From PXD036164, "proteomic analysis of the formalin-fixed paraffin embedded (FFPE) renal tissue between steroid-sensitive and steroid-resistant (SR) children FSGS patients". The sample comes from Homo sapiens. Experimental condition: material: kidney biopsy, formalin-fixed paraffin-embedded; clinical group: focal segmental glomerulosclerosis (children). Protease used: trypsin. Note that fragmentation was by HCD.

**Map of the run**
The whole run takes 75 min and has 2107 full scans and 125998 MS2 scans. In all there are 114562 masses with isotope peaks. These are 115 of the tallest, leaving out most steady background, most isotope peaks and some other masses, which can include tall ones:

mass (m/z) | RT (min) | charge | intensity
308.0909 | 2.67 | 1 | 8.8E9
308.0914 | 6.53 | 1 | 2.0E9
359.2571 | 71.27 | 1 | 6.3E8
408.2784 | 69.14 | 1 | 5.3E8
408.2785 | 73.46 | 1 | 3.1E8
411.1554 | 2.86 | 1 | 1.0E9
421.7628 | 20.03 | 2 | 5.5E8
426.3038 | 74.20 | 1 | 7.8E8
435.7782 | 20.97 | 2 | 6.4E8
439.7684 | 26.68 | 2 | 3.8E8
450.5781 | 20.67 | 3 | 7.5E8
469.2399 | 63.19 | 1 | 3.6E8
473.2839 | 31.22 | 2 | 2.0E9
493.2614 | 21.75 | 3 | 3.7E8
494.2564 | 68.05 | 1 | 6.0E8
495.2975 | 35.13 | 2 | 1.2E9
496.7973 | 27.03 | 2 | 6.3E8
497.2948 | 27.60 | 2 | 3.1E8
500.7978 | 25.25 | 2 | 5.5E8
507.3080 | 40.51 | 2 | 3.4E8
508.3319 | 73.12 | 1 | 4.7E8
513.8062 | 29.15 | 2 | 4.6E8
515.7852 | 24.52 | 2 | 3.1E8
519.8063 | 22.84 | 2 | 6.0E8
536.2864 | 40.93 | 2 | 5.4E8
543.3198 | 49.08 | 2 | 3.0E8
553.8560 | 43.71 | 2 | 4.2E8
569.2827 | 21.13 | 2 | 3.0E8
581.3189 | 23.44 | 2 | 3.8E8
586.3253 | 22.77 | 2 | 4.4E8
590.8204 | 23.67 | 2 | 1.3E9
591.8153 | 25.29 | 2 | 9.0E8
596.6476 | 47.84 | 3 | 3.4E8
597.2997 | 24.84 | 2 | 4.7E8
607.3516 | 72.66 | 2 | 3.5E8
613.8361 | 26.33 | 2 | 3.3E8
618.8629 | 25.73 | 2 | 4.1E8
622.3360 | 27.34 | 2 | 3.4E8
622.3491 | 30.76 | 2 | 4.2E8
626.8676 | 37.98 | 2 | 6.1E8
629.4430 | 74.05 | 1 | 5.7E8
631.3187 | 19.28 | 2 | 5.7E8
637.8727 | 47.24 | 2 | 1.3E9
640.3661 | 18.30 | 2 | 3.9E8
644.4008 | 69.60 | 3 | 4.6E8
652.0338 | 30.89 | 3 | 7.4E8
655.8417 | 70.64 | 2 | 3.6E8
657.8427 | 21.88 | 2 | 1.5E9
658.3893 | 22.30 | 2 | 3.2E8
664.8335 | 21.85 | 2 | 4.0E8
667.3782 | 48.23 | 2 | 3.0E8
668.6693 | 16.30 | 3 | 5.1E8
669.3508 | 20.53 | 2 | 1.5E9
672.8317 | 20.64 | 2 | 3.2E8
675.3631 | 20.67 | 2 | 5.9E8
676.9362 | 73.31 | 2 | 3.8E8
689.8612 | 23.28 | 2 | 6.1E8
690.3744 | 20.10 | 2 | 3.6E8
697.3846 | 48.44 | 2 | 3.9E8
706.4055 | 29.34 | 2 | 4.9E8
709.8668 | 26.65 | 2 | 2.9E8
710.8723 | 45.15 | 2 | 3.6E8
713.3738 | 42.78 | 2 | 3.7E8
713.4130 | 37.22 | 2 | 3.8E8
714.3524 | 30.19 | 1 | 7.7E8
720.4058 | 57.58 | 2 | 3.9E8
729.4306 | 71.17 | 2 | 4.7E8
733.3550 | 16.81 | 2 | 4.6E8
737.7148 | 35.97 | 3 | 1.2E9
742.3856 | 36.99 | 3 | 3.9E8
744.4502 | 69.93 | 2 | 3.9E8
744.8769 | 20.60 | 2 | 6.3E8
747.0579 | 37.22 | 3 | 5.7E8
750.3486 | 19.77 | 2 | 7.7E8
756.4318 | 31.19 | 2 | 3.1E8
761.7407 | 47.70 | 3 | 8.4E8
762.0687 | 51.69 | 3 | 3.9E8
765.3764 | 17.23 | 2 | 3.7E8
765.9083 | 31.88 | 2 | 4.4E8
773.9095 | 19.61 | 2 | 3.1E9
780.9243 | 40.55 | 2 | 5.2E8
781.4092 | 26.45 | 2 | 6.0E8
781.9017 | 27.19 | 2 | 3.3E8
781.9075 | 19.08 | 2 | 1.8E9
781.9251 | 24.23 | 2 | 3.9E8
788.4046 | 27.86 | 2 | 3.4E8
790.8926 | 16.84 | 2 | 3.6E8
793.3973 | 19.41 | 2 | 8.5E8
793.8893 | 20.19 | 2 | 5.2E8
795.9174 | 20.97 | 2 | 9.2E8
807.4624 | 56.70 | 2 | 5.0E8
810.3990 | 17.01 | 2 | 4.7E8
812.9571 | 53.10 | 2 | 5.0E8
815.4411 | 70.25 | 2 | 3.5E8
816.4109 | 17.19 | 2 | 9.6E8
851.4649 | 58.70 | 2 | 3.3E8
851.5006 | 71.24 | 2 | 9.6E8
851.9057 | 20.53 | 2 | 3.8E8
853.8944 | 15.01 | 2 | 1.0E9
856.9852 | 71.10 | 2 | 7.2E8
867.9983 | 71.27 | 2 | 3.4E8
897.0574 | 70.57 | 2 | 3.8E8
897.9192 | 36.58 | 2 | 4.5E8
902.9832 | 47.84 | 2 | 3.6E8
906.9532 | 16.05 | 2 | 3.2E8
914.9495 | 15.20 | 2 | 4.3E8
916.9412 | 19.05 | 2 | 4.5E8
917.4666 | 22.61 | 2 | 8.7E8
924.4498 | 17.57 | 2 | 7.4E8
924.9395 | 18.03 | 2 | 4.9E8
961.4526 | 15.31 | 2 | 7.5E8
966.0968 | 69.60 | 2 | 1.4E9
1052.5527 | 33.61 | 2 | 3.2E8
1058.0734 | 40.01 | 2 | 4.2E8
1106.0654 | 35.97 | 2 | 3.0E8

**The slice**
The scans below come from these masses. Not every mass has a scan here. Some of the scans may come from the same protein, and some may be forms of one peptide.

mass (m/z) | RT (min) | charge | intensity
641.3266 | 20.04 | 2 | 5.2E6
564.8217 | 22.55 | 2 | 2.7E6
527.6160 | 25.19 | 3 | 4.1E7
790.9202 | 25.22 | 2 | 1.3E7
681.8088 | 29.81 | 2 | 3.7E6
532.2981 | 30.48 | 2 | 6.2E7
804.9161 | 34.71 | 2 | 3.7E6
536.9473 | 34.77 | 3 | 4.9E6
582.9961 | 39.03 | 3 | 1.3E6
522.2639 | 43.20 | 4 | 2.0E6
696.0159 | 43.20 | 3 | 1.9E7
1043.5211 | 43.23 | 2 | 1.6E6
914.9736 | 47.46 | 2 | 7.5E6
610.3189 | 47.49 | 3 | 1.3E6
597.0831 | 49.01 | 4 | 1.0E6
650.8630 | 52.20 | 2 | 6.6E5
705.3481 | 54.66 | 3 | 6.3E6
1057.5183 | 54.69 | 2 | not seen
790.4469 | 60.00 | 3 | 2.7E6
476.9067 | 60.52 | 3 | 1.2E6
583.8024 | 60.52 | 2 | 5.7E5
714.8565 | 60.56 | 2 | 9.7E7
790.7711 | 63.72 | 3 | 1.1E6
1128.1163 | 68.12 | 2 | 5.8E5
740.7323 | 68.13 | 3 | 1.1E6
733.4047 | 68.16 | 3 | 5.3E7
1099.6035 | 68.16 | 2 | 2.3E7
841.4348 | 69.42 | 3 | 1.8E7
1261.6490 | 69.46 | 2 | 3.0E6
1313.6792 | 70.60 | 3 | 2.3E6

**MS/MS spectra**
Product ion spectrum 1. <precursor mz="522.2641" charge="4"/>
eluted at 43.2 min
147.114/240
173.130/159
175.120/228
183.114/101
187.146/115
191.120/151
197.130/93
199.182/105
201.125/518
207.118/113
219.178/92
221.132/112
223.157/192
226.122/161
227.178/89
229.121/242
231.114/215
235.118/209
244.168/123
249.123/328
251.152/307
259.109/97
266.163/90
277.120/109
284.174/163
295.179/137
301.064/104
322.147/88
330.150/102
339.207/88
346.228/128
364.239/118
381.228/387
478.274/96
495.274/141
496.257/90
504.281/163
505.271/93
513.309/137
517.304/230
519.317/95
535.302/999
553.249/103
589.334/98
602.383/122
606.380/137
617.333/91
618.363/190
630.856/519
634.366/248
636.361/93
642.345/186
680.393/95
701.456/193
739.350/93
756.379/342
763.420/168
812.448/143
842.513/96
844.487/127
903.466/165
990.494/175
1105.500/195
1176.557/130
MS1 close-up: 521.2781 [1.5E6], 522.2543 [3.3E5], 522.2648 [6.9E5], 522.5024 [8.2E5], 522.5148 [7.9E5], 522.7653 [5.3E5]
Leading candidate: HLLNGVEFADSFNFNPHK
Match probability: 0.99
Could also be: none found
From: Aromatic-L-amino-acid decarboxylase (DDC, P20711)
Marked peaks:
m/z 147.114: y1
m/z 191.120: y3++
m/z 199.182: LL-CO internal
m/z 201.125: VE-CO internal
m/z 223.157: a2
m/z 227.178: LL internal
m/z 229.121: VE internal
m/z 249.123: EF-CO internal
m/z 251.152: b2
m/z 259.109: EF-H2O internal
m/z 266.163: y2-H2O
m/z 277.120: EF internal
m/z 284.174: y2
m/z 346.228: b3-H2O
m/z 364.239: b3
m/z 381.228: y3
m/z 478.274: b4
m/z 495.274: y4
m/z 535.302: b5
m/z 553.249: y9++
m/z 606.380: a6
m/z 617.333: b6-NH3
m/z 634.366: b6
m/z 642.345: y5
m/z 739.350: y6-NH3
m/z 756.379: y6
m/z 763.420: b7
m/z 903.466: y7
m/z 990.494: y8
m/z 1105.500: y9
m/z 1176.557: y10

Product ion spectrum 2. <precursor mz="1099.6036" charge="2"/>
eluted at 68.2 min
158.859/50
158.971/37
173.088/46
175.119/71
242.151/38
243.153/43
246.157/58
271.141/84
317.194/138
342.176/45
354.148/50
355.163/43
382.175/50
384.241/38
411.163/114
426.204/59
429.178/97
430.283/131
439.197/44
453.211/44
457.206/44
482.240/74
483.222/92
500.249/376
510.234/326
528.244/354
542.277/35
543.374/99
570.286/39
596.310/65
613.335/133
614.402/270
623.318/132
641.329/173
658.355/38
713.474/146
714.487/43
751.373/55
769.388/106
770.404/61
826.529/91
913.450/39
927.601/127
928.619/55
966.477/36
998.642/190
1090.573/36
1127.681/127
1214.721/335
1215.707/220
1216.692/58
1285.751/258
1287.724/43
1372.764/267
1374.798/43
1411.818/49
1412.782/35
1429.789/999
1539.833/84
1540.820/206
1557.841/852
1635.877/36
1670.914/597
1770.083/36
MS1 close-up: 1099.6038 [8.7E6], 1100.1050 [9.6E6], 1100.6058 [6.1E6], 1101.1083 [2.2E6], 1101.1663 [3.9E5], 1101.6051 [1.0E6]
Leading candidate: AGEGGGVIQGSASEATLVALLAAR
Match probability: 0.99
Could also be: none found
From: Aromatic-L-amino-acid decarboxylase (DDC, P20711)
Marked peaks:
m/z 175.119: y1
m/z 242.151: IQ internal
m/z 246.157: y2
m/z 271.141: GGGV internal
m/z 317.194: y3
m/z 411.163: b6-H2O
m/z 429.178: b6
m/z 430.283: y4
m/z 500.249: a7
m/z 510.234: b7-H2O
m/z 528.244: b7
m/z 613.335: a8
m/z 614.402: y6
m/z 623.318: b8-H2O
m/z 641.329: b8
m/z 713.474: y7
m/z 751.373: b9-H2O
m/z 769.388: b9
m/z 913.450: b11
m/z 927.601: y9
m/z 966.477: b12-H2O
m/z 998.642: y10
m/z 1127.681: y11
m/z 1214.721: y12
m/z 1285.751: y13
m/z 1412.782: y15-NH3
m/z 1429.789: y15
m/z 1540.820: y16-NH3

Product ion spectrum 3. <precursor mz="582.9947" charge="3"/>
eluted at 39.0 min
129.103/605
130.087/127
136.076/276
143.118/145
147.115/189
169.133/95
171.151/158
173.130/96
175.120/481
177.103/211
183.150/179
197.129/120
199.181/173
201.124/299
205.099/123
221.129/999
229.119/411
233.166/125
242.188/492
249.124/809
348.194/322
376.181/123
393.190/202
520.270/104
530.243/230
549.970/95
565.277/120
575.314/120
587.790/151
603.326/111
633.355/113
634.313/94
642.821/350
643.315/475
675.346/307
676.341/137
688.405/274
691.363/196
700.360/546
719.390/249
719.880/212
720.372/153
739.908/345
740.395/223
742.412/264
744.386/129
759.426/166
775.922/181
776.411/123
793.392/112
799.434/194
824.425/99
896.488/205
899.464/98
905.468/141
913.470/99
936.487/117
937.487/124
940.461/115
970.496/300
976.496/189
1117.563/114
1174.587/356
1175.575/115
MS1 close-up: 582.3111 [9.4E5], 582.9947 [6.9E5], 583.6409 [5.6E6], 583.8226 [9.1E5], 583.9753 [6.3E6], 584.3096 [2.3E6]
Leading candidate: VPLGPGLHAYPDELIR
Match probability: 0.90
Could also be: none found
From: Cullin-7 (CUL7, Q14999)
Marked peaks:
m/z 136.076: immonium Y
m/z 169.133: a2
m/z 175.120: y1
m/z 197.129: b2
m/z 549.970: y15+++
m/z 719.390: y13++
m/z 742.412: y6
m/z 775.922: y14++
m/z 905.468: y7

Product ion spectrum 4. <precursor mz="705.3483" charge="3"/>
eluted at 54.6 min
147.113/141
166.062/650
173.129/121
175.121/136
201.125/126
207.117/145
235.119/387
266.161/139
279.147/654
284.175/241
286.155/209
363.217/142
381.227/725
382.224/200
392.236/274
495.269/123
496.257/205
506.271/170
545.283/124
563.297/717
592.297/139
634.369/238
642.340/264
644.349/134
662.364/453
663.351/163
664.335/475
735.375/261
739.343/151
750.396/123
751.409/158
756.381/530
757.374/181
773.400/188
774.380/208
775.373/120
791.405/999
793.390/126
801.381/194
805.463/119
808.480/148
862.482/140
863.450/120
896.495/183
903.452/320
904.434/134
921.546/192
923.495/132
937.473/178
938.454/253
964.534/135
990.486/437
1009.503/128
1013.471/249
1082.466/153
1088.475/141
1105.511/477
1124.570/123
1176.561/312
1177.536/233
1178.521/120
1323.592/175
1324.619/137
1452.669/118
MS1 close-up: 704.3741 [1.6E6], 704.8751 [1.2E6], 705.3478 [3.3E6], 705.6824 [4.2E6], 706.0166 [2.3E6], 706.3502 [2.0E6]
Against scan 1, the neutral mass is about 28.00 Da heavier. The peaks in common include that scan's y3, y4, y5, y6, y7, y8, y9 and y10. Moved by the same mass: that scan's b2 to 279.147, b3 to 392.236, b4 to 506.271, b5 to 563.297, b6 to 662.364.
Leading candidate: [+27.9949]-HLLNGVEFADSFNFNPHK
Match probability: 0.90
Could also be: none found
From: Aromatic-L-amino-acid decarboxylase (DDC, P20711)
Marked peaks:
m/z 147.113: y1
m/z 166.062: b1
m/z 235.119: PH internal
m/z 266.161: y2-H2O
m/z 279.147: b2
m/z 284.175: y2
m/z 363.217: y3-H2O
m/z 381.227: y3
m/z 392.236: b3
m/z 495.269: y4
m/z 496.257: b9-H2O++
m/z 506.271: b4
m/z 545.283: b5-H2O
m/z 563.297: b5
m/z 634.369: a6
m/z 642.340: y5
m/z 644.349: b6-H2O
m/z 662.364: b6
m/z 756.381: y6
m/z 773.400: b7-H2O
m/z 774.380: b7-NH3
m/z 791.405: b7
m/z 801.381: b14-H2O++
m/z 903.452: y7
m/z 990.486: y8
m/z 1009.503: b9
m/z 1088.475: y9-NH3
m/z 1105.511: y9
m/z 1176.561: y10
m/z 1452.669: y12

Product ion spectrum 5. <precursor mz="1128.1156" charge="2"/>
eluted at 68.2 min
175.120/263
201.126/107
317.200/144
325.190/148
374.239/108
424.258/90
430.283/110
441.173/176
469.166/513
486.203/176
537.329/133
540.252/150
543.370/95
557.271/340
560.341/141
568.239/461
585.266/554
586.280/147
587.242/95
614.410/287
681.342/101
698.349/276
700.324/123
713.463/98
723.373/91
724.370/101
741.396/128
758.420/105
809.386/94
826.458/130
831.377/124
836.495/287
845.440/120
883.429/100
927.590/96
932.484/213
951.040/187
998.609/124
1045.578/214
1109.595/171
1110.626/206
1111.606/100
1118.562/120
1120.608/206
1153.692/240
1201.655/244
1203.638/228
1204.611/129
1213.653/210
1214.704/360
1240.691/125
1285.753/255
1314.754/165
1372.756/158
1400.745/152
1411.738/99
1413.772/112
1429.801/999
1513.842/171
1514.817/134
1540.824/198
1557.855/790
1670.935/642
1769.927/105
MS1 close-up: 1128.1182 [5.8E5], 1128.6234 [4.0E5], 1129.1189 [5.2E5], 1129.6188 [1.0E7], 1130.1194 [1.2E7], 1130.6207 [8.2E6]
Leading candidate: AGE[+57.0215]GGGVIQGSASEATLVALLAAR
Match probability: 0.25
Could also be: [+57.0215]-AGEGGGVIQGSASEATLVALLAAR (prob. 0.20)
The site of the modification is ambiguous.
From: Aromatic-L-amino-acid decarboxylase (DDC, P20711), if the peptide is right
Marked peaks (first sequence):
m/z 175.120: y1
m/z 430.283: y4
m/z 486.203: b6
m/z 543.370: y5
m/z 557.271: a7
m/z 585.266: b7
m/z 614.410: y6
m/z 698.349: b8
m/z 713.463: y7
m/z 809.386: b9-NH3
m/z 883.429: b10
m/z 927.590: y9
m/z 1214.704: y12
m/z 1285.753: y13
m/z 1372.756: y14
m/z 1429.801: y15
m/z 1540.824: y16-NH3
m/z 1557.855: y16
m/z 1670.935: y17

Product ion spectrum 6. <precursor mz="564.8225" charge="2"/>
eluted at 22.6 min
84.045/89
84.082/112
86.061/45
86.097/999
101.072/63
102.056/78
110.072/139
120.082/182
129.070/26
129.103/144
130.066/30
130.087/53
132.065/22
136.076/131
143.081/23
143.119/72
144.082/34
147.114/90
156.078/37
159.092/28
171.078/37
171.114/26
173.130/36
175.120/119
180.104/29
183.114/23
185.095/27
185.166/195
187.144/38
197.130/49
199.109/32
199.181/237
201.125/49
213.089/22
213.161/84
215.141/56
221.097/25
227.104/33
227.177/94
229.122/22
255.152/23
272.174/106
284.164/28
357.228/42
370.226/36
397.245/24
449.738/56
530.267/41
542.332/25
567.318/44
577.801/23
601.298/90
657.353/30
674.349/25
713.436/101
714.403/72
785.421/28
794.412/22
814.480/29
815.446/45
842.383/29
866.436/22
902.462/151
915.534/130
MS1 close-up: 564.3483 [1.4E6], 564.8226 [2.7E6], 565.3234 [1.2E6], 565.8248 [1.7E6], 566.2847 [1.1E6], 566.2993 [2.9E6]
Leading candidate: LLSTLAEEPR
Match probability: 0.99
Could also be: none found
From: Nitric oxide synthase 3 (NOS3, P29474)
Marked peaks:
m/z 84.045: immonium E-H2O
m/z 86.097: immonium L/I
m/z 102.056: immonium E
m/z 175.120: y1
m/z 199.181: a2
m/z 227.177: b2
m/z 272.174: y2
m/z 397.245: b4-H2O
m/z 601.298: y5
m/z 902.462: y8

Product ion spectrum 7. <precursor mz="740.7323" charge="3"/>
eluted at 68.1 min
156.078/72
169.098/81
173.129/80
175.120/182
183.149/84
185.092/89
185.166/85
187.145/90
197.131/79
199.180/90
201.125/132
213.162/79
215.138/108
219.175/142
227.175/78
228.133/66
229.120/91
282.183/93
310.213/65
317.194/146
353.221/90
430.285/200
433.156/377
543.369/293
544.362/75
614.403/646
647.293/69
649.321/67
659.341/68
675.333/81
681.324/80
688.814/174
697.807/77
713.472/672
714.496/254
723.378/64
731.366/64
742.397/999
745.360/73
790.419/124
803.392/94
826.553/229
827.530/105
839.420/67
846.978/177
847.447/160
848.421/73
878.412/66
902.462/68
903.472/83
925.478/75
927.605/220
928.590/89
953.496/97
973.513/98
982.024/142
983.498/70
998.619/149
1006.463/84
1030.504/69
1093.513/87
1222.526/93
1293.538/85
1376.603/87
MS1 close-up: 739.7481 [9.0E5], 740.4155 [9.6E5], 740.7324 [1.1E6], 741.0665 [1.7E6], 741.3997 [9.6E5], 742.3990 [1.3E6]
Relative to scan 2, this peptide measures about 21.98 Da heavier. Shared peaks include that scan's y1, y3, y4, y6, y7 and y9.
Leading candidate: AGEGGGVIQGSASEATLVALLAAR, carrying a sodium ion in place of a proton (+21.982 Da) at an undetermined site
Match probability: 0.90
Could also be: none found
From: Aromatic-L-amino-acid decarboxylase (DDC, P20711)
Marked peaks:
m/z 175.120: y1
m/z 317.194: y3
m/z 430.285: y4
m/z 543.369: y5
m/z 614.403: y6
m/z 713.472: y7
m/z 790.419: y16++
m/z 826.553: y8
m/z 846.978: y17++
m/z 927.605: y9
m/z 973.513: y21-NH3++
m/z 982.024: y21++
m/z 998.619: y10
m/z 1222.526: b14
m/z 1376.603: b16-H2O

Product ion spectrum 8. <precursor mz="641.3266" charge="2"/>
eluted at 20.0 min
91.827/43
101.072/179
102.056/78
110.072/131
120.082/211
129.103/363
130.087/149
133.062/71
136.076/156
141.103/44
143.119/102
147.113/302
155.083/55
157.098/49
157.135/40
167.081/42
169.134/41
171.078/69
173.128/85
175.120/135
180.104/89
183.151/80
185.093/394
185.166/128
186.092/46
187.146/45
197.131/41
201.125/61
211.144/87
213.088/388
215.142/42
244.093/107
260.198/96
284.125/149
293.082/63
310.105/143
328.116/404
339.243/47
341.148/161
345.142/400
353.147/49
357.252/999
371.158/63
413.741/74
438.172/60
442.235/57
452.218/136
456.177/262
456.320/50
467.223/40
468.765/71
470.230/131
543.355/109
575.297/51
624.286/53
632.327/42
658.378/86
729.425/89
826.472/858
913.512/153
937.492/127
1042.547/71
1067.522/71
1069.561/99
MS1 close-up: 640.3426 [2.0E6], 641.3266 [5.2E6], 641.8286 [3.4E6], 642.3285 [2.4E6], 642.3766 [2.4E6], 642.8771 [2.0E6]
Leading candidate: DPDQPADSVPLK
Match probability: 0.99
Could also be: none found
From: Cadherin-16 (CDH16, O75309)
Marked peaks:
m/z 101.072: immonium Q
m/z 129.103: y1-H2O
m/z 130.087: y1-NH3
m/z 147.113: y1
m/z 169.134: VP-CO internal
m/z 183.151: PL-CO internal
m/z 185.093: a2
m/z 197.131: VP internal
m/z 211.144: PL internal
m/z 213.088: b2
m/z 244.093: DQ internal
m/z 260.198: y2
m/z 284.125: PAD internal
m/z 310.105: b3-H2O
m/z 328.116: b3
m/z 339.243: y3-H2O
m/z 341.148: PDQ internal
m/z 357.252: y3
m/z 371.158: PADS internal
m/z 413.741: y8++
m/z 438.172: b4-H2O
m/z 456.177: b4
m/z 456.320: y4
m/z 468.765: y9-H2O++
m/z 470.230: PADSV internal
m/z 543.355: y5
m/z 575.297: y11-NH3++
m/z 632.327: precursor-H2O++
m/z 658.378: y6
m/z 729.425: y7
m/z 826.472: y8
m/z 937.492: y9-NH3
m/z 1069.561: y10

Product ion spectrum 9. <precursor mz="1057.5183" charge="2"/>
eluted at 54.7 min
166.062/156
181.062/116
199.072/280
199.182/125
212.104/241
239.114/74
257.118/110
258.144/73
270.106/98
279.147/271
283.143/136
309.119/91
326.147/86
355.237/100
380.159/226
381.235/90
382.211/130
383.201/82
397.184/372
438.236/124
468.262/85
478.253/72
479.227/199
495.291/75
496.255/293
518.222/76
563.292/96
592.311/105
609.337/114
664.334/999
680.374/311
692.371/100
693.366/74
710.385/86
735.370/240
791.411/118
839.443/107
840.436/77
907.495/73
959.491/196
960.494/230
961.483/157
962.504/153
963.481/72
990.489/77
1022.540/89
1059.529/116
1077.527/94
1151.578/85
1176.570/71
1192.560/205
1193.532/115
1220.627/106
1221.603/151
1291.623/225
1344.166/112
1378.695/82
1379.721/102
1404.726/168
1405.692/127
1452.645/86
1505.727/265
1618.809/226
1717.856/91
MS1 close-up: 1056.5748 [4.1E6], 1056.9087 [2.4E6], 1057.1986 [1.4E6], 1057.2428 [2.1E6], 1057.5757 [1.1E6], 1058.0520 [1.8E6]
Leading candidate: [+27.9949]-HLLNGVEFADSFNFNPHK
Match probability: 0.40
Could also be: none found
From: Aromatic-L-amino-acid decarboxylase (DDC, P20711), if the peptide is right
Marked peaks:
m/z 166.062: b1
m/z 279.147: b2
m/z 496.255: b9-H2O++
m/z 563.292: b5
m/z 791.411: b7
m/z 990.489: y8
m/z 1452.645: y12

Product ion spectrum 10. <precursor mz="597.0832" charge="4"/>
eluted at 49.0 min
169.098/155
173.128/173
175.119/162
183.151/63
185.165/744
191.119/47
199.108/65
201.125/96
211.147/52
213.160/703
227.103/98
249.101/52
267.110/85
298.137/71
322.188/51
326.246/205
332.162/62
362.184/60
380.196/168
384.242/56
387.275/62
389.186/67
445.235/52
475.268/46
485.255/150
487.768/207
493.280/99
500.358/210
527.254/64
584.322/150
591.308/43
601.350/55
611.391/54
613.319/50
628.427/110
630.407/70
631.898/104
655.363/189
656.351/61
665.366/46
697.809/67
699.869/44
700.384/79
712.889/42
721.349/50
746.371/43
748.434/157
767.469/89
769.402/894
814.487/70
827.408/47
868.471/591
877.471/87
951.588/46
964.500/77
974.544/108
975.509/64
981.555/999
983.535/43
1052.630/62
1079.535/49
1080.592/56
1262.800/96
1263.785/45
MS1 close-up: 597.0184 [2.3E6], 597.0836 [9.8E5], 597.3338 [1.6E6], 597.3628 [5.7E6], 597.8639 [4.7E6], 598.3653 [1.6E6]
Leading candidate: EHIIPVVVSHNAQM[+15.9949]WQLLVR
Match probability: 0.90
Could also be: none found
From: Cadherin-16 (CDH16, O75309)
Marked peaks:
m/z 175.119: y1
m/z 249.101: b2-H2O
m/z 267.110: b2
m/z 362.184: b3-H2O
m/z 380.196: b3
m/z 387.275: y3
m/z 475.268: b4-H2O
m/z 493.280: b4
m/z 500.358: y4
m/z 611.391: y5-NH3
m/z 712.889: b13++
Further peaks fit a co-eluting peptide: LVLVNAVYFR, charge 2, m/z 597.36; its peaks: b2 213.160, y2 322.188, b3 326.246, y3 485.255, y4 584.322, y5 655.363, y6 769.402, y7 868.471, y8 981.555

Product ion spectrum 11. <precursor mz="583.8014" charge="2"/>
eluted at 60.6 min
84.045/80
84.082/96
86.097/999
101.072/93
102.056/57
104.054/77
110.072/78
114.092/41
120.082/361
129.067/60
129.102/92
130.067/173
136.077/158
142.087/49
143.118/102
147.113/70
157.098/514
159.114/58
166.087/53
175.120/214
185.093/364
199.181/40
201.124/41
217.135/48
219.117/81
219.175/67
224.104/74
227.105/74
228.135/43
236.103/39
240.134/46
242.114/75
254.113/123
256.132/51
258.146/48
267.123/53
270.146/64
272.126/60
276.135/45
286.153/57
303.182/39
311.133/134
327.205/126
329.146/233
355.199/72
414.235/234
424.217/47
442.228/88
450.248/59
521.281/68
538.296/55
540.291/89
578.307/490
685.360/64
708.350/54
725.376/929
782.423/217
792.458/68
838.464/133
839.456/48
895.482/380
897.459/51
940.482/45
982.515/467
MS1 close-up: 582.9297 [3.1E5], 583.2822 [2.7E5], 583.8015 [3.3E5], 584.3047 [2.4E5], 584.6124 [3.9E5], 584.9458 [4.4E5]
Leading candidate: SPSGIFGAFQR
Match probability: 0.90
Could also be: none found
From: ATP synthase F(0) complex subunit f, mitochondrial (ATP5MF, P56134)
Marked peaks:
m/z 84.045: immonium Q-NH3
m/z 86.097: immonium L/I
m/z 101.072: immonium Q
m/z 120.082: immonium F
m/z 129.067: GA internal
m/z 157.098: a2
m/z 175.120: y1
m/z 185.093: b2
m/z 224.104: PSG-H2O internal
m/z 240.134: SGI-H2O internal
m/z 242.114: PSG internal
m/z 254.113: b3-H2O
m/z 258.146: SGI internal
m/z 272.126: b3
m/z 276.135: FQ internal
m/z 286.153: y2-NH3
m/z 303.182: y2
m/z 311.133: b4-H2O
m/z 329.146: b4
m/z 355.199: PSGI internal
m/z 414.235: a5
m/z 424.217: b5-H2O
m/z 442.228: b5
m/z 450.248: y3
m/z 521.281: y4
m/z 540.291: y10++
m/z 578.307: y5
m/z 708.350: y6-NH3
m/z 725.376: y6
m/z 838.464: y7
m/z 895.482: y8
m/z 982.515: y9

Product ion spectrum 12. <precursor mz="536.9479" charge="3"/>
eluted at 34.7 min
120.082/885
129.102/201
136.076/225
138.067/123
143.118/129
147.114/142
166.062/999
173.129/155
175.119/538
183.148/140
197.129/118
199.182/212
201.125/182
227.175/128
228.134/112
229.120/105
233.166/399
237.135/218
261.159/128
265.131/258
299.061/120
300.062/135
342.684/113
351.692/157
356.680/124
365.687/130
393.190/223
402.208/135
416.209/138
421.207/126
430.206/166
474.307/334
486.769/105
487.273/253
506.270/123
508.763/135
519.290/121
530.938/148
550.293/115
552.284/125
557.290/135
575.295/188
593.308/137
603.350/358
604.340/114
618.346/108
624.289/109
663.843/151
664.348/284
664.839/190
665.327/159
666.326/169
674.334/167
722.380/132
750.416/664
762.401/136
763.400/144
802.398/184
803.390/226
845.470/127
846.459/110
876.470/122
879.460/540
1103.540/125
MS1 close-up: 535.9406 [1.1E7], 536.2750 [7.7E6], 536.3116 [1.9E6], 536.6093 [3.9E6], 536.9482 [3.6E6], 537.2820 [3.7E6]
Leading candidate: [+27.9949]-HVQLSHEFESLVR
Match probability: 0.85
Could also be: none found
From: Aromatic-L-amino-acid decarboxylase (DDC, P20711)
Marked peaks:
m/z 120.082: immonium F
m/z 138.067: a1
m/z 166.062: b1
m/z 173.129: LS-CO internal
m/z 175.119: y1
m/z 201.125: LS internal
m/z 228.134: VQ internal
m/z 237.135: a2
m/z 265.131: b2
m/z 356.680: b6-H2O++
m/z 365.687: b6++
m/z 393.190: b3
m/z 421.207: b7-H2O++
m/z 430.206: b7++
m/z 474.307: y4
m/z 506.270: b4
m/z 508.763: y8++
m/z 530.938: precursor-H2O+++
m/z 552.284: y9++
m/z 575.295: b5-H2O
m/z 593.308: b5
m/z 603.350: y5
m/z 663.843: y11-H2O++
m/z 664.348: y11-NH3++
m/z 722.380: y12++
m/z 750.416: y6
m/z 879.460: y7
m/z 1103.540: y9

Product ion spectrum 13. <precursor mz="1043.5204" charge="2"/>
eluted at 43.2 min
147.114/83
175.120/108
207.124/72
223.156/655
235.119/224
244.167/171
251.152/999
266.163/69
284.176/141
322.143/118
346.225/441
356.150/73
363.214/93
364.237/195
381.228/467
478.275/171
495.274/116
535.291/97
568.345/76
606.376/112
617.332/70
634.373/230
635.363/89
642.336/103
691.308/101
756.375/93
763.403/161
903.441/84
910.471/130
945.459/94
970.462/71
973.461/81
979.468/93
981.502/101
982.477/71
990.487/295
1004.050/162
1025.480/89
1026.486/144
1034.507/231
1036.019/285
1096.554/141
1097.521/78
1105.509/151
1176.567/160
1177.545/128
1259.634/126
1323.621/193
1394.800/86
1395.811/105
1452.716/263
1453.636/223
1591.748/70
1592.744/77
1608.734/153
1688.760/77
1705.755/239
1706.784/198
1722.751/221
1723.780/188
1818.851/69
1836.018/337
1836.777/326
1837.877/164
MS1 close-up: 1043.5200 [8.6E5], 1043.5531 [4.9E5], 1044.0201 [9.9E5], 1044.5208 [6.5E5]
The same neutral mass as scan 1, in a different charge state and at about the same time. The peaks in common include scan 1's y1, y2, y3, y4, y5, y6, y8 and y9.
Leading candidate: HLLNGVEFADSFNFNPHK
Match probability: 0.99
Could also be: none found
From: Aromatic-L-amino-acid decarboxylase (DDC, P20711)
Marked peaks:
m/z 147.114: y1
m/z 207.124: PH-CO internal
m/z 223.156: a2
m/z 235.119: PH internal
m/z 251.152: b2
m/z 266.163: y2-H2O
m/z 284.176: y2
m/z 346.225: b3-H2O
m/z 363.214: y3-H2O
m/z 364.237: b3
m/z 381.228: y3
m/z 478.275: b4
m/z 495.274: y4
m/z 535.291: b5
m/z 606.376: a6
m/z 617.332: b6-NH3
m/z 634.373: b6
m/z 642.336: y5
m/z 756.375: y6
m/z 763.403: b7
m/z 903.441: y7
m/z 910.471: b8
m/z 970.462: b17++
m/z 973.461: y8-NH3
m/z 981.502: b9
m/z 990.487: y8
m/z 1034.507: precursor-H2O++
m/z 1096.554: b10
m/z 1105.509: y9
m/z 1323.621: y11
m/z 1591.748: b14
m/z 1592.744: b14 isotope
m/z 1608.734: y14
m/z 1688.760: b15-NH3
m/z 1705.755: y15-NH3
m/z 1818.851: y16-NH3

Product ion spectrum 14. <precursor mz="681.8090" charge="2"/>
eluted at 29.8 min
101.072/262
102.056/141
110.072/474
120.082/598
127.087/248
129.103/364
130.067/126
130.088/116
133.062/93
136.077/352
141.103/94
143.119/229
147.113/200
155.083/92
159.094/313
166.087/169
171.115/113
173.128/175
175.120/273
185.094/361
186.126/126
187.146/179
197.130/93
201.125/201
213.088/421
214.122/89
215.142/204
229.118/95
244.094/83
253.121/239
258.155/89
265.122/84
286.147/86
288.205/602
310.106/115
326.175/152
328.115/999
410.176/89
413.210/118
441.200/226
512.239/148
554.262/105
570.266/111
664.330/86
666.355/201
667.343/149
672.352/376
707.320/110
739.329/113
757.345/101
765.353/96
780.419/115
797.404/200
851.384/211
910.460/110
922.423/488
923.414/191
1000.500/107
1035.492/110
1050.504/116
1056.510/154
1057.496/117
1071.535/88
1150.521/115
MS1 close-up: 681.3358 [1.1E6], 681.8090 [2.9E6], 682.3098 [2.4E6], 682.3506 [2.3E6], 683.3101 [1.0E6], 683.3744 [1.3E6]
Leading candidate: DPDLASGHGPYSF
Match probability: 0.99
Could also be: none found
From: Cadherin-16 (CDH16, O75309)
Marked peaks:
m/z 110.072: immonium H
m/z 120.082: immonium F
m/z 127.087: GP-CO internal
m/z 136.077: immonium Y
m/z 155.083: GP internal
m/z 166.087: y1
m/z 185.094: a2
m/z 201.125: DL-CO internal
m/z 213.088: b2
m/z 229.118: DL internal
m/z 253.121: y2
m/z 310.106: b3-H2O
m/z 326.175: PDL internal
m/z 328.115: b3
m/z 441.200: b4
m/z 512.239: b5
m/z 570.266: y5
m/z 707.320: y6
m/z 851.384: y8
m/z 922.423: y9
m/z 1035.492: y10
m/z 1150.521: y11

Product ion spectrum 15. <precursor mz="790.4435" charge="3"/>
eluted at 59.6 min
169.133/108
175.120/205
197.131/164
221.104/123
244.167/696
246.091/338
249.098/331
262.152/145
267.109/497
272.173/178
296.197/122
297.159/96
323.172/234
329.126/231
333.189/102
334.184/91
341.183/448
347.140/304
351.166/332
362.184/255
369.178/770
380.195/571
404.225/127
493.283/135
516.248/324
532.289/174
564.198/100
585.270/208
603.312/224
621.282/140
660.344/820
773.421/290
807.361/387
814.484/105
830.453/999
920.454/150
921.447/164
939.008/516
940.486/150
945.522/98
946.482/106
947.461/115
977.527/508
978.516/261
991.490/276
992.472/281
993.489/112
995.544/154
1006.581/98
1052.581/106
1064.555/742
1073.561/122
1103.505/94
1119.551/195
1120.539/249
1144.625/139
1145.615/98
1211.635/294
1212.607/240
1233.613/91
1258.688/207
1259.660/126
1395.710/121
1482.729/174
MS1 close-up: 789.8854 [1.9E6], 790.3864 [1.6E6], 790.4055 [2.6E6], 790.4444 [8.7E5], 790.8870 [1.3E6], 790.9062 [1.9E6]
Relative to scan 10, the neutral mass is about 16.00 Da lighter. Recurring here: that scan's b2, b3, b4 and y1.
Leading candidate: EHIIPVVVSHNAQMWQLLVR
Match probability: 0.90
Could also be: none found
From: Cadherin-16 (CDH16, O75309)
Marked peaks:
m/z 175.120: y1
m/z 249.098: b2-H2O
m/z 267.109: b2
m/z 296.197: PVV internal
m/z 362.184: b3-H2O
m/z 380.195: b3
m/z 493.283: b4
m/z 814.484: y6
m/z 939.008: y16++
m/z 945.522: y7
m/z 995.544: y17++
m/z 1144.625: y9
m/z 1258.688: y10
m/z 1395.710: y11

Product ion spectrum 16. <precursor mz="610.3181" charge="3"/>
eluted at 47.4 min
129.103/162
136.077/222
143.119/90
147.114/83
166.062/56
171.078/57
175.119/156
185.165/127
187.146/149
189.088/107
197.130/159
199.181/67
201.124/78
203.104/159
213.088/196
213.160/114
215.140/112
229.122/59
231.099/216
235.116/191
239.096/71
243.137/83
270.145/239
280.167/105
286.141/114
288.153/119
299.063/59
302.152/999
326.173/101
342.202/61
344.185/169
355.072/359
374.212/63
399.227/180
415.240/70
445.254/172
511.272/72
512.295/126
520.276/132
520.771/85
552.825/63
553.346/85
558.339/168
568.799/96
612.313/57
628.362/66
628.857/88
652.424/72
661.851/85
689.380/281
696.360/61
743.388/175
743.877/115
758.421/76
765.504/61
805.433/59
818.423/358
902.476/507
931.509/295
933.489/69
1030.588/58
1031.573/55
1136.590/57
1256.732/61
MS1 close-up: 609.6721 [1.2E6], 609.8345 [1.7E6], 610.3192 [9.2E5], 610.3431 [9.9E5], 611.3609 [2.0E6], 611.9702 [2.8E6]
Leading candidate: [+42.0106]-STLYVSPHPDAFPSLR
Match probability: 0.99
Could also be: none found
From: Valine--tRNA ligase (VARS1, P26640)
Marked peaks:
m/z 136.077: immonium Y
m/z 175.119: y1
m/z 203.104: a2
m/z 213.088: b2-H2O
m/z 231.099: b2
m/z 326.173: b3-H2O
m/z 344.185: b3
m/z 511.272: y9-H2O++
m/z 520.276: y9++
m/z 568.799: y10++
m/z 612.313: y11++
m/z 661.851: y12++
m/z 743.388: y13++
m/z 805.433: y7
m/z 902.476: y8
m/z 1136.590: y10

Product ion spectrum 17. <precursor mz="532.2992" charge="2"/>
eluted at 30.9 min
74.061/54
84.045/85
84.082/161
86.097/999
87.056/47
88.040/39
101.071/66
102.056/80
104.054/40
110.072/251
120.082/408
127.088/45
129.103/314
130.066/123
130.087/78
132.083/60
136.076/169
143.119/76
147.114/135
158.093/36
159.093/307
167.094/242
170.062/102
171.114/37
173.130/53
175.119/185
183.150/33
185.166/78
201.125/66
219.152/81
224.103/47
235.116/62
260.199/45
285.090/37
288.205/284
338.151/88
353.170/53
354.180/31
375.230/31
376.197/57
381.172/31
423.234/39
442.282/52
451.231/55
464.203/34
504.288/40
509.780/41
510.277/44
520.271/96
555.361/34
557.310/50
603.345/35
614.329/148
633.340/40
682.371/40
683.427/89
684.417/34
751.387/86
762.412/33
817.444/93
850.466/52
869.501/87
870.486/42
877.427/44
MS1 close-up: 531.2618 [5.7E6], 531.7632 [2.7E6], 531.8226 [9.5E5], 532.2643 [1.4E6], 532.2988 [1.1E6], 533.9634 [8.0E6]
Leading candidate: [+57.0215]-HWQIPLGR
Match probability: 0.55
Could also be: H[+57.0215]WQIPLGR (prob. 0.20)
The site of the modification is ambiguous.
From: Aromatic-L-amino-acid decarboxylase (DDC, P20711), if the peptide is right
Marked peaks (first sequence):
m/z 84.045: immonium Q-NH3
m/z 86.097: immonium L/I
m/z 101.071: immonium Q
m/z 110.072: immonium H
m/z 158.093: y1-NH3
m/z 159.093: immonium W
m/z 167.094: a1
m/z 175.119: y1
m/z 353.170: a2
m/z 381.172: b2
m/z 442.282: y4
m/z 555.361: y5
m/z 683.427: y6
m/z 869.501: y7

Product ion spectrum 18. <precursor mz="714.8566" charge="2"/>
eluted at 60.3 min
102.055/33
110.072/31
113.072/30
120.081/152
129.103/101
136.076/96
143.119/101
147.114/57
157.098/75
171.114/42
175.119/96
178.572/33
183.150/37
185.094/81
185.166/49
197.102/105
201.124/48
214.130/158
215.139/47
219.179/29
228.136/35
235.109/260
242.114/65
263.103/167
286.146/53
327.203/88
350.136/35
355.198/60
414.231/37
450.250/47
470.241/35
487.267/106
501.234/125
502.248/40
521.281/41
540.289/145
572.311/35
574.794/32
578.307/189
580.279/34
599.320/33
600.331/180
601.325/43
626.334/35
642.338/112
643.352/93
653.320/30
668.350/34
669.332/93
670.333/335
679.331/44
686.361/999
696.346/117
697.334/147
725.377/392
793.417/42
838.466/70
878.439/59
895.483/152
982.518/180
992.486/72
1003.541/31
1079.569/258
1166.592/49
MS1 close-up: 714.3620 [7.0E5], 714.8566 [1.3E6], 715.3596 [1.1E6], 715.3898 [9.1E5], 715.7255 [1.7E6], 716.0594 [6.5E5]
Relative to scan 11, this peptide measures about 262.11 Da heavier. Shared peaks include scan 11's y3, y4, y5, y6, y7, y8, y9 and y10++.
Leading candidate: DFSPSGIFGAFQR
Match probability: 0.99
Could also be: none found
From: ATP synthase F(0) complex subunit f, mitochondrial (ATP5MF, P56134)
Marked peaks:
m/z 120.081: immonium F
m/z 175.119: y1
m/z 235.109: a2
m/z 242.114: PSG internal
m/z 263.103: b2
m/z 286.146: y2-NH3
m/z 350.136: b3
m/z 355.198: PSGI internal
m/z 450.250: y3
m/z 521.281: y4
m/z 540.289: y10++
m/z 574.794: y11-H2O++
m/z 578.307: y5
m/z 725.377: y6
m/z 838.466: y7
m/z 895.483: y8
m/z 982.518: y9
m/z 1079.569: y10
m/z 1166.592: y11

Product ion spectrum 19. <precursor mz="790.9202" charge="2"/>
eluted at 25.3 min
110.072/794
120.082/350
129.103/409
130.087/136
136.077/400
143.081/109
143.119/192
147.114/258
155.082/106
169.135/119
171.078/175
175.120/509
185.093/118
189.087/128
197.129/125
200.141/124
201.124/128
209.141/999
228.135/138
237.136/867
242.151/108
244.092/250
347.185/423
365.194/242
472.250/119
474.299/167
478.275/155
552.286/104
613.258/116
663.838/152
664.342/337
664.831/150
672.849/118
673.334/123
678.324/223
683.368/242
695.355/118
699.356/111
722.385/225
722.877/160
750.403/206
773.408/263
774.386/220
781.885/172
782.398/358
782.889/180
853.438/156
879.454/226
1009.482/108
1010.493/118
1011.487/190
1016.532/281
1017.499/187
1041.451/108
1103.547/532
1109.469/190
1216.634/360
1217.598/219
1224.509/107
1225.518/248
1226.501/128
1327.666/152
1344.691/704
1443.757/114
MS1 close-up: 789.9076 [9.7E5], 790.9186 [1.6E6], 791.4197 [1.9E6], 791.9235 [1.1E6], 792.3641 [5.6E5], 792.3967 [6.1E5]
Relative to scan 12, the neutral mass is about 28.00 Da lighter. Recurring here: that scan's y1, y4, y6, y7, y9, y9++ and y12++. Shifted by that mass: scan 12's b2 to 237.136, b3 to 365.194, b4 to 478.275.
Leading candidate: HVQLSHEFESLVR
Match probability: 0.99
Could also be: none found
From: Aromatic-L-amino-acid decarboxylase (DDC, P20711)
Marked peaks:
m/z 110.072: immonium H
m/z 120.082: immonium F
m/z 175.120: y1
m/z 200.141: VQ-CO internal
m/z 201.124: LS internal
m/z 209.141: a2
m/z 228.135: VQ internal
m/z 237.136: b2
m/z 242.151: QL internal
m/z 347.185: b3-H2O
m/z 365.194: b3
m/z 474.299: y4
m/z 478.275: b4
m/z 552.286: y9++
m/z 663.838: y11-H2O++
m/z 664.342: y11-NH3++
m/z 672.849: y11++
m/z 695.355: b12-NH3++
m/z 722.385: y12++
m/z 750.403: y6
m/z 782.398: precursor-NH3++
m/z 879.454: y7
m/z 1016.532: y8
m/z 1103.547: y9
m/z 1216.634: y10
m/z 1327.666: y11-NH3
m/z 1344.691: y11
m/z 1443.757: y12

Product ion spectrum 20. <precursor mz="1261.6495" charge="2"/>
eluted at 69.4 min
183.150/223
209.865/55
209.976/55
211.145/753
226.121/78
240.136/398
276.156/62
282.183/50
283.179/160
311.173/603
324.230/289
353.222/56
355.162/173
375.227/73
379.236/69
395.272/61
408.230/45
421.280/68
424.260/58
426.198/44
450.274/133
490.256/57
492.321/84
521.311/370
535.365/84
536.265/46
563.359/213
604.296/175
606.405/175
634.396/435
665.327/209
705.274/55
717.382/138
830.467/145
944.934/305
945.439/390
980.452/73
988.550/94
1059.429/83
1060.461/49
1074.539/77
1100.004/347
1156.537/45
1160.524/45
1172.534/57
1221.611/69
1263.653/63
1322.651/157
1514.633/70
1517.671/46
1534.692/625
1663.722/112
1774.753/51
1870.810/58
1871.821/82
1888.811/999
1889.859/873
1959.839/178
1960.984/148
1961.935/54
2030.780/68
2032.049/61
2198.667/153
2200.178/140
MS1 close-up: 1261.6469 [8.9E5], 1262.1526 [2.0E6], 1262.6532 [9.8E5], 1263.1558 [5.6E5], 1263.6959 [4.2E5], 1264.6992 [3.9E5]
Leading candidate: PLIPAAAPQEPDTFEDIINDVEK
Match probability: 0.99
Could also be: none found
From: Aromatic-L-amino-acid decarboxylase (DDC, P20711)
Marked peaks:
m/z 183.150: a2
m/z 211.145: b2
m/z 240.136: PAA internal
m/z 276.156: y2
m/z 282.183: IPA internal
m/z 311.173: PAAA internal
m/z 324.230: b3
m/z 353.222: IPAA internal
m/z 355.162: PQE internal
m/z 375.227: y3
m/z 408.230: PAAAP internal
m/z 421.280: b4
m/z 426.198: APQE internal
m/z 490.256: y4
m/z 492.321: b5
m/z 535.365: a6
m/z 563.359: b6
m/z 604.296: y5
m/z 606.405: a7
m/z 634.396: b7
m/z 705.274: PDTFED internal
m/z 717.382: y6
m/z 830.467: y7
m/z 988.550: b10
m/z 1074.539: y9
m/z 1221.611: y10
m/z 1322.651: y11

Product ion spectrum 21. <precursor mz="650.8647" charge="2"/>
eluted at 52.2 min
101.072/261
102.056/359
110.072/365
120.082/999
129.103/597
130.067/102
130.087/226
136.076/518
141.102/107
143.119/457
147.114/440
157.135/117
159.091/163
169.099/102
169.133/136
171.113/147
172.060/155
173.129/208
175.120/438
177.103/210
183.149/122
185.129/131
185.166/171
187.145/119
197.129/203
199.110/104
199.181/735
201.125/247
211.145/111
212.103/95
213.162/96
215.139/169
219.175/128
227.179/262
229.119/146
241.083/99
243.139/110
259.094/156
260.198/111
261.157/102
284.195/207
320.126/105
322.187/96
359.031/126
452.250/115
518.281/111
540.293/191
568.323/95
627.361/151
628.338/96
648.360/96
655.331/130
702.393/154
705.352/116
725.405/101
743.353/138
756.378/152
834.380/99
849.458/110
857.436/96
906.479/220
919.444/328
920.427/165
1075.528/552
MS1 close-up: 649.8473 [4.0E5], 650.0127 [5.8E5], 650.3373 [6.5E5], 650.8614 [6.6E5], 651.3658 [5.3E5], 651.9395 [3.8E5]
Leading candidate: [-17.0265]-QLGLGFAIHAYK
Match probability: 0.65
Could also be: none found
From: Lysyl oxidase homolog 4 (LOXL4, Q96JB6), if the peptide is right
Marked peaks:
m/z 101.072: immonium Q
m/z 110.072: immonium H
m/z 120.082: immonium F
m/z 129.103: y1-H2O
m/z 130.087: y1-NH3
m/z 136.076: immonium Y
m/z 147.114: y1
m/z 197.129: a2
m/z 284.195: LGL internal
m/z 322.187: AIH internal
m/z 452.250: b5
m/z 518.281: y4
m/z 702.393: y6
m/z 849.458: y7
m/z 906.479: y8

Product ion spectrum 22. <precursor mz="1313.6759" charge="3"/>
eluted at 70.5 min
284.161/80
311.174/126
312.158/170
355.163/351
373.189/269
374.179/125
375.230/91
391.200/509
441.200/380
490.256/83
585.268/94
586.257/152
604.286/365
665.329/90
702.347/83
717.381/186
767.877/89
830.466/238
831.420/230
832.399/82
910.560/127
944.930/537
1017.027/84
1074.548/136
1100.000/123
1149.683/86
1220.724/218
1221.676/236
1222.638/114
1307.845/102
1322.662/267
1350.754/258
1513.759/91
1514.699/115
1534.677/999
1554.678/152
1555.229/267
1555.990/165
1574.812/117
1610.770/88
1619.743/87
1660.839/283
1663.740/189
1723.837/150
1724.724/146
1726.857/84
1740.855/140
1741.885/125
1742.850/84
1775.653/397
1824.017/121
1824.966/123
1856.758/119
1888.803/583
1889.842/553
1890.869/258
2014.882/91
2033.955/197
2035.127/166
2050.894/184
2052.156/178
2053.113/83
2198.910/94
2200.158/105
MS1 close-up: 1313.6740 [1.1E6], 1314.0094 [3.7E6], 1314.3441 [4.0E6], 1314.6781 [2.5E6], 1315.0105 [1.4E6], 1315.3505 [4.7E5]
Relative to scan 20, the neutral mass is about 1416.72 Da heavier. Recurring here: that scan's y3, y4, y5, y6, y7, y9 and y11.
Leading candidate: QVYPDVEPGYLRPLIPAAAPQEPDTFEDIINDVEK
Match probability: 0.90
Could also be: none found
From: Aromatic-L-amino-acid decarboxylase (DDC, P20711)
Marked peaks:
m/z 311.174: PAAA internal
m/z 312.158: PDV internal
m/z 355.163: PQE internal
m/z 373.189: b3-H2O
m/z 374.179: b3-NH3
m/z 375.230: y3
m/z 391.200: b3
m/z 441.200: PDVE internal
m/z 490.256: y4
m/z 585.268: b5-H2O
m/z 586.257: b5-NH3
m/z 604.286: y5
m/z 702.347: b6
m/z 717.381: y6
m/z 767.877: y13++
m/z 830.466: y7
m/z 832.399: y14++
m/z 944.930: y16++
m/z 1017.027: b19-H2O++
m/z 1074.548: y9
m/z 1322.662: y11
m/z 1663.740: y14

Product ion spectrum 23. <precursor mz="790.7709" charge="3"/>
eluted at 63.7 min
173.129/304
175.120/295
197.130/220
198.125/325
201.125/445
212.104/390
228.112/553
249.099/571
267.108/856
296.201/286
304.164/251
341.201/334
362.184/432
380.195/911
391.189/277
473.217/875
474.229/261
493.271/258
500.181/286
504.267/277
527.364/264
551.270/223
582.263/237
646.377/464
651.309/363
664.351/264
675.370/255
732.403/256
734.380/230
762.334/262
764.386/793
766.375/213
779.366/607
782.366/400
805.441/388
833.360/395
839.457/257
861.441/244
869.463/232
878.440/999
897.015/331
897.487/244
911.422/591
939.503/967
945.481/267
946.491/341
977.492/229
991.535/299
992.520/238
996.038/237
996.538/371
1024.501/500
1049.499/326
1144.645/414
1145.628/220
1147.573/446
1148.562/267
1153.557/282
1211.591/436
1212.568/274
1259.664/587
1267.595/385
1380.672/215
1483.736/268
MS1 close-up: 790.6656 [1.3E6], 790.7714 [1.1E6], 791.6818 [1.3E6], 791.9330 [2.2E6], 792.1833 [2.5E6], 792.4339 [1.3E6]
Against scan 15, this peptide measures about 0.98 Da heavier. The peaks in common include that scan's b2, b3, b4, y1 and y9. Shifted by that mass, divided by the ion's charge: that scan's y10 to 1259.664, y16++ to 939.503, y17++ to 996.038.
Leading candidate: EHIIPVVVSHN[+0.9840]AQMWQLLVR
Match probability: 0.65
Could also be: EHIIPVVVSHNAQ[+0.9840]MWQLLVR (prob. 0.05)
The site of the modification is ambiguous.
From: Cadherin-16 (CDH16, O75309), if the peptide is right
Marked peaks (first sequence):
m/z 175.120: y1
m/z 249.099: b2-H2O
m/z 267.108: b2
m/z 362.184: b3-H2O
m/z 380.195: b3
m/z 493.271: b4
m/z 939.503: y16++
m/z 992.520: b17++
m/z 996.038: y17++
m/z 996.538: y17++ isotope
m/z 1144.645: y9
m/z 1259.664: y10
m/z 1483.736: y12

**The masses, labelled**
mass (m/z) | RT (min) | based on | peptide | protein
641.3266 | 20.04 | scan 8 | DPDQPADSVPLK | CDH16
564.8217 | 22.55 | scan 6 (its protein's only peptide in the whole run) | LLSTLAEEPR | NOS3 (rests on one peptide)
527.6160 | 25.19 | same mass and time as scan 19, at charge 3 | HVQLSHEFESLVR | DDC
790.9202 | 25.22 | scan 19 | HVQLSHEFESLVR | DDC
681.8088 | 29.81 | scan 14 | DPDLASGHGPYSF | CDH16
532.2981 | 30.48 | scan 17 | [+57.0215]-HWQIPLGR (uncertain) | DDC, if the peptide is right
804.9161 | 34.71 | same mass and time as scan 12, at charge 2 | [+27.9949]-HVQLSHEFESLVR | DDC
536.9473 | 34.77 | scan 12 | [+27.9949]-HVQLSHEFESLVR | DDC
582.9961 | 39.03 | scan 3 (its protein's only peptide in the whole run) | VPLGPGLHAYPDELIR | CUL7 (rests on one peptide)
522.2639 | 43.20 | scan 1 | HLLNGVEFADSFNFNPHK | DDC
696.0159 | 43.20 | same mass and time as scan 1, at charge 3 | HLLNGVEFADSFNFNPHK | DDC
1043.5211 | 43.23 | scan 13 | HLLNGVEFADSFNFNPHK | DDC
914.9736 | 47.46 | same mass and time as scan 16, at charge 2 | [+42.0106]-STLYVSPHPDAFPSLR | VARS1
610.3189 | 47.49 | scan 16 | [+42.0106]-STLYVSPHPDAFPSLR | VARS1
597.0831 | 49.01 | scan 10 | EHIIPVVVSHNAQM[+15.9949]WQLLVR | CDH16
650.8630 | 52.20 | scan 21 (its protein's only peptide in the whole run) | [-17.0265]-QLGLGFAIHAYK (uncertain) | LOXL4, if the peptide is right (rests on one peptide)
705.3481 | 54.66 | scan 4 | [+27.9949]-HLLNGVEFADSFNFNPHK | DDC
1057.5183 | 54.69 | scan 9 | [+27.9949]-HLLNGVEFADSFNFNPHK (only a guess) | DDC, if the peptide is right
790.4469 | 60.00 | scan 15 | EHIIPVVVSHNAQMWQLLVR | CDH16
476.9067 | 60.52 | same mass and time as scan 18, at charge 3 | DFSPSGIFGAFQR | ATP5MF
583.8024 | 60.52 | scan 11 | SPSGIFGAFQR | ATP5MF
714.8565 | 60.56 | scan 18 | DFSPSGIFGAFQR | ATP5MF
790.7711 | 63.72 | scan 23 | EHIIPVVVSHN[+0.9840]AQMWQLLVR (uncertain) | CDH16, if the peptide is right
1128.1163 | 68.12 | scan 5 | AGE[+57.0215]GGGVIQGSASEATLVALLAAR (only a guess) | DDC, if the peptide is right
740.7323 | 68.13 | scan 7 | AGEGGGVIQGSASEATLVALLAAR with a sodium ion in place of a proton (+21.982 Da) (unlocalised) | DDC
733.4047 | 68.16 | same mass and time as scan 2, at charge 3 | AGEGGGVIQGSASEATLVALLAAR | DDC
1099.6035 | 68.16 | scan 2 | AGEGGGVIQGSASEATLVALLAAR | DDC
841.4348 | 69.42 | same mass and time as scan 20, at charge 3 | PLIPAAAPQEPDTFEDIINDVEK | DDC
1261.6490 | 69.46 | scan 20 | PLIPAAAPQEPDTFEDIINDVEK | DDC
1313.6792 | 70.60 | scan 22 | QVYPDVEPGYLRPLIPAAAPQEPDTFEDIINDVEK | DDC

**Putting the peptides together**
- Scans 1, 2, 4, 7, 12, 13, 19, 20 and 22: 5 peptides of Aromatic-L-amino-acid decarboxylase (DDC, P20711). These scans cover residues 28-62, 137-160, 286-303 and 381-393 of its 480 residues. Scans 5, 9 and 17 may belong here too.
- Scans 8, 10, 14 and 15: 3 peptides of Cadherin-16 (CDH16, O75309). These scans cover residues 692-704, 739-758 and 815-826 of its 829 residues. Scan 23 may belong here too.
- Scans 11 and 18: 2 peptides of ATP synthase F(0) complex subunit f, mitochondrial (ATP5MF, P56134). These scans cover residues 34-46 of its 94 residues.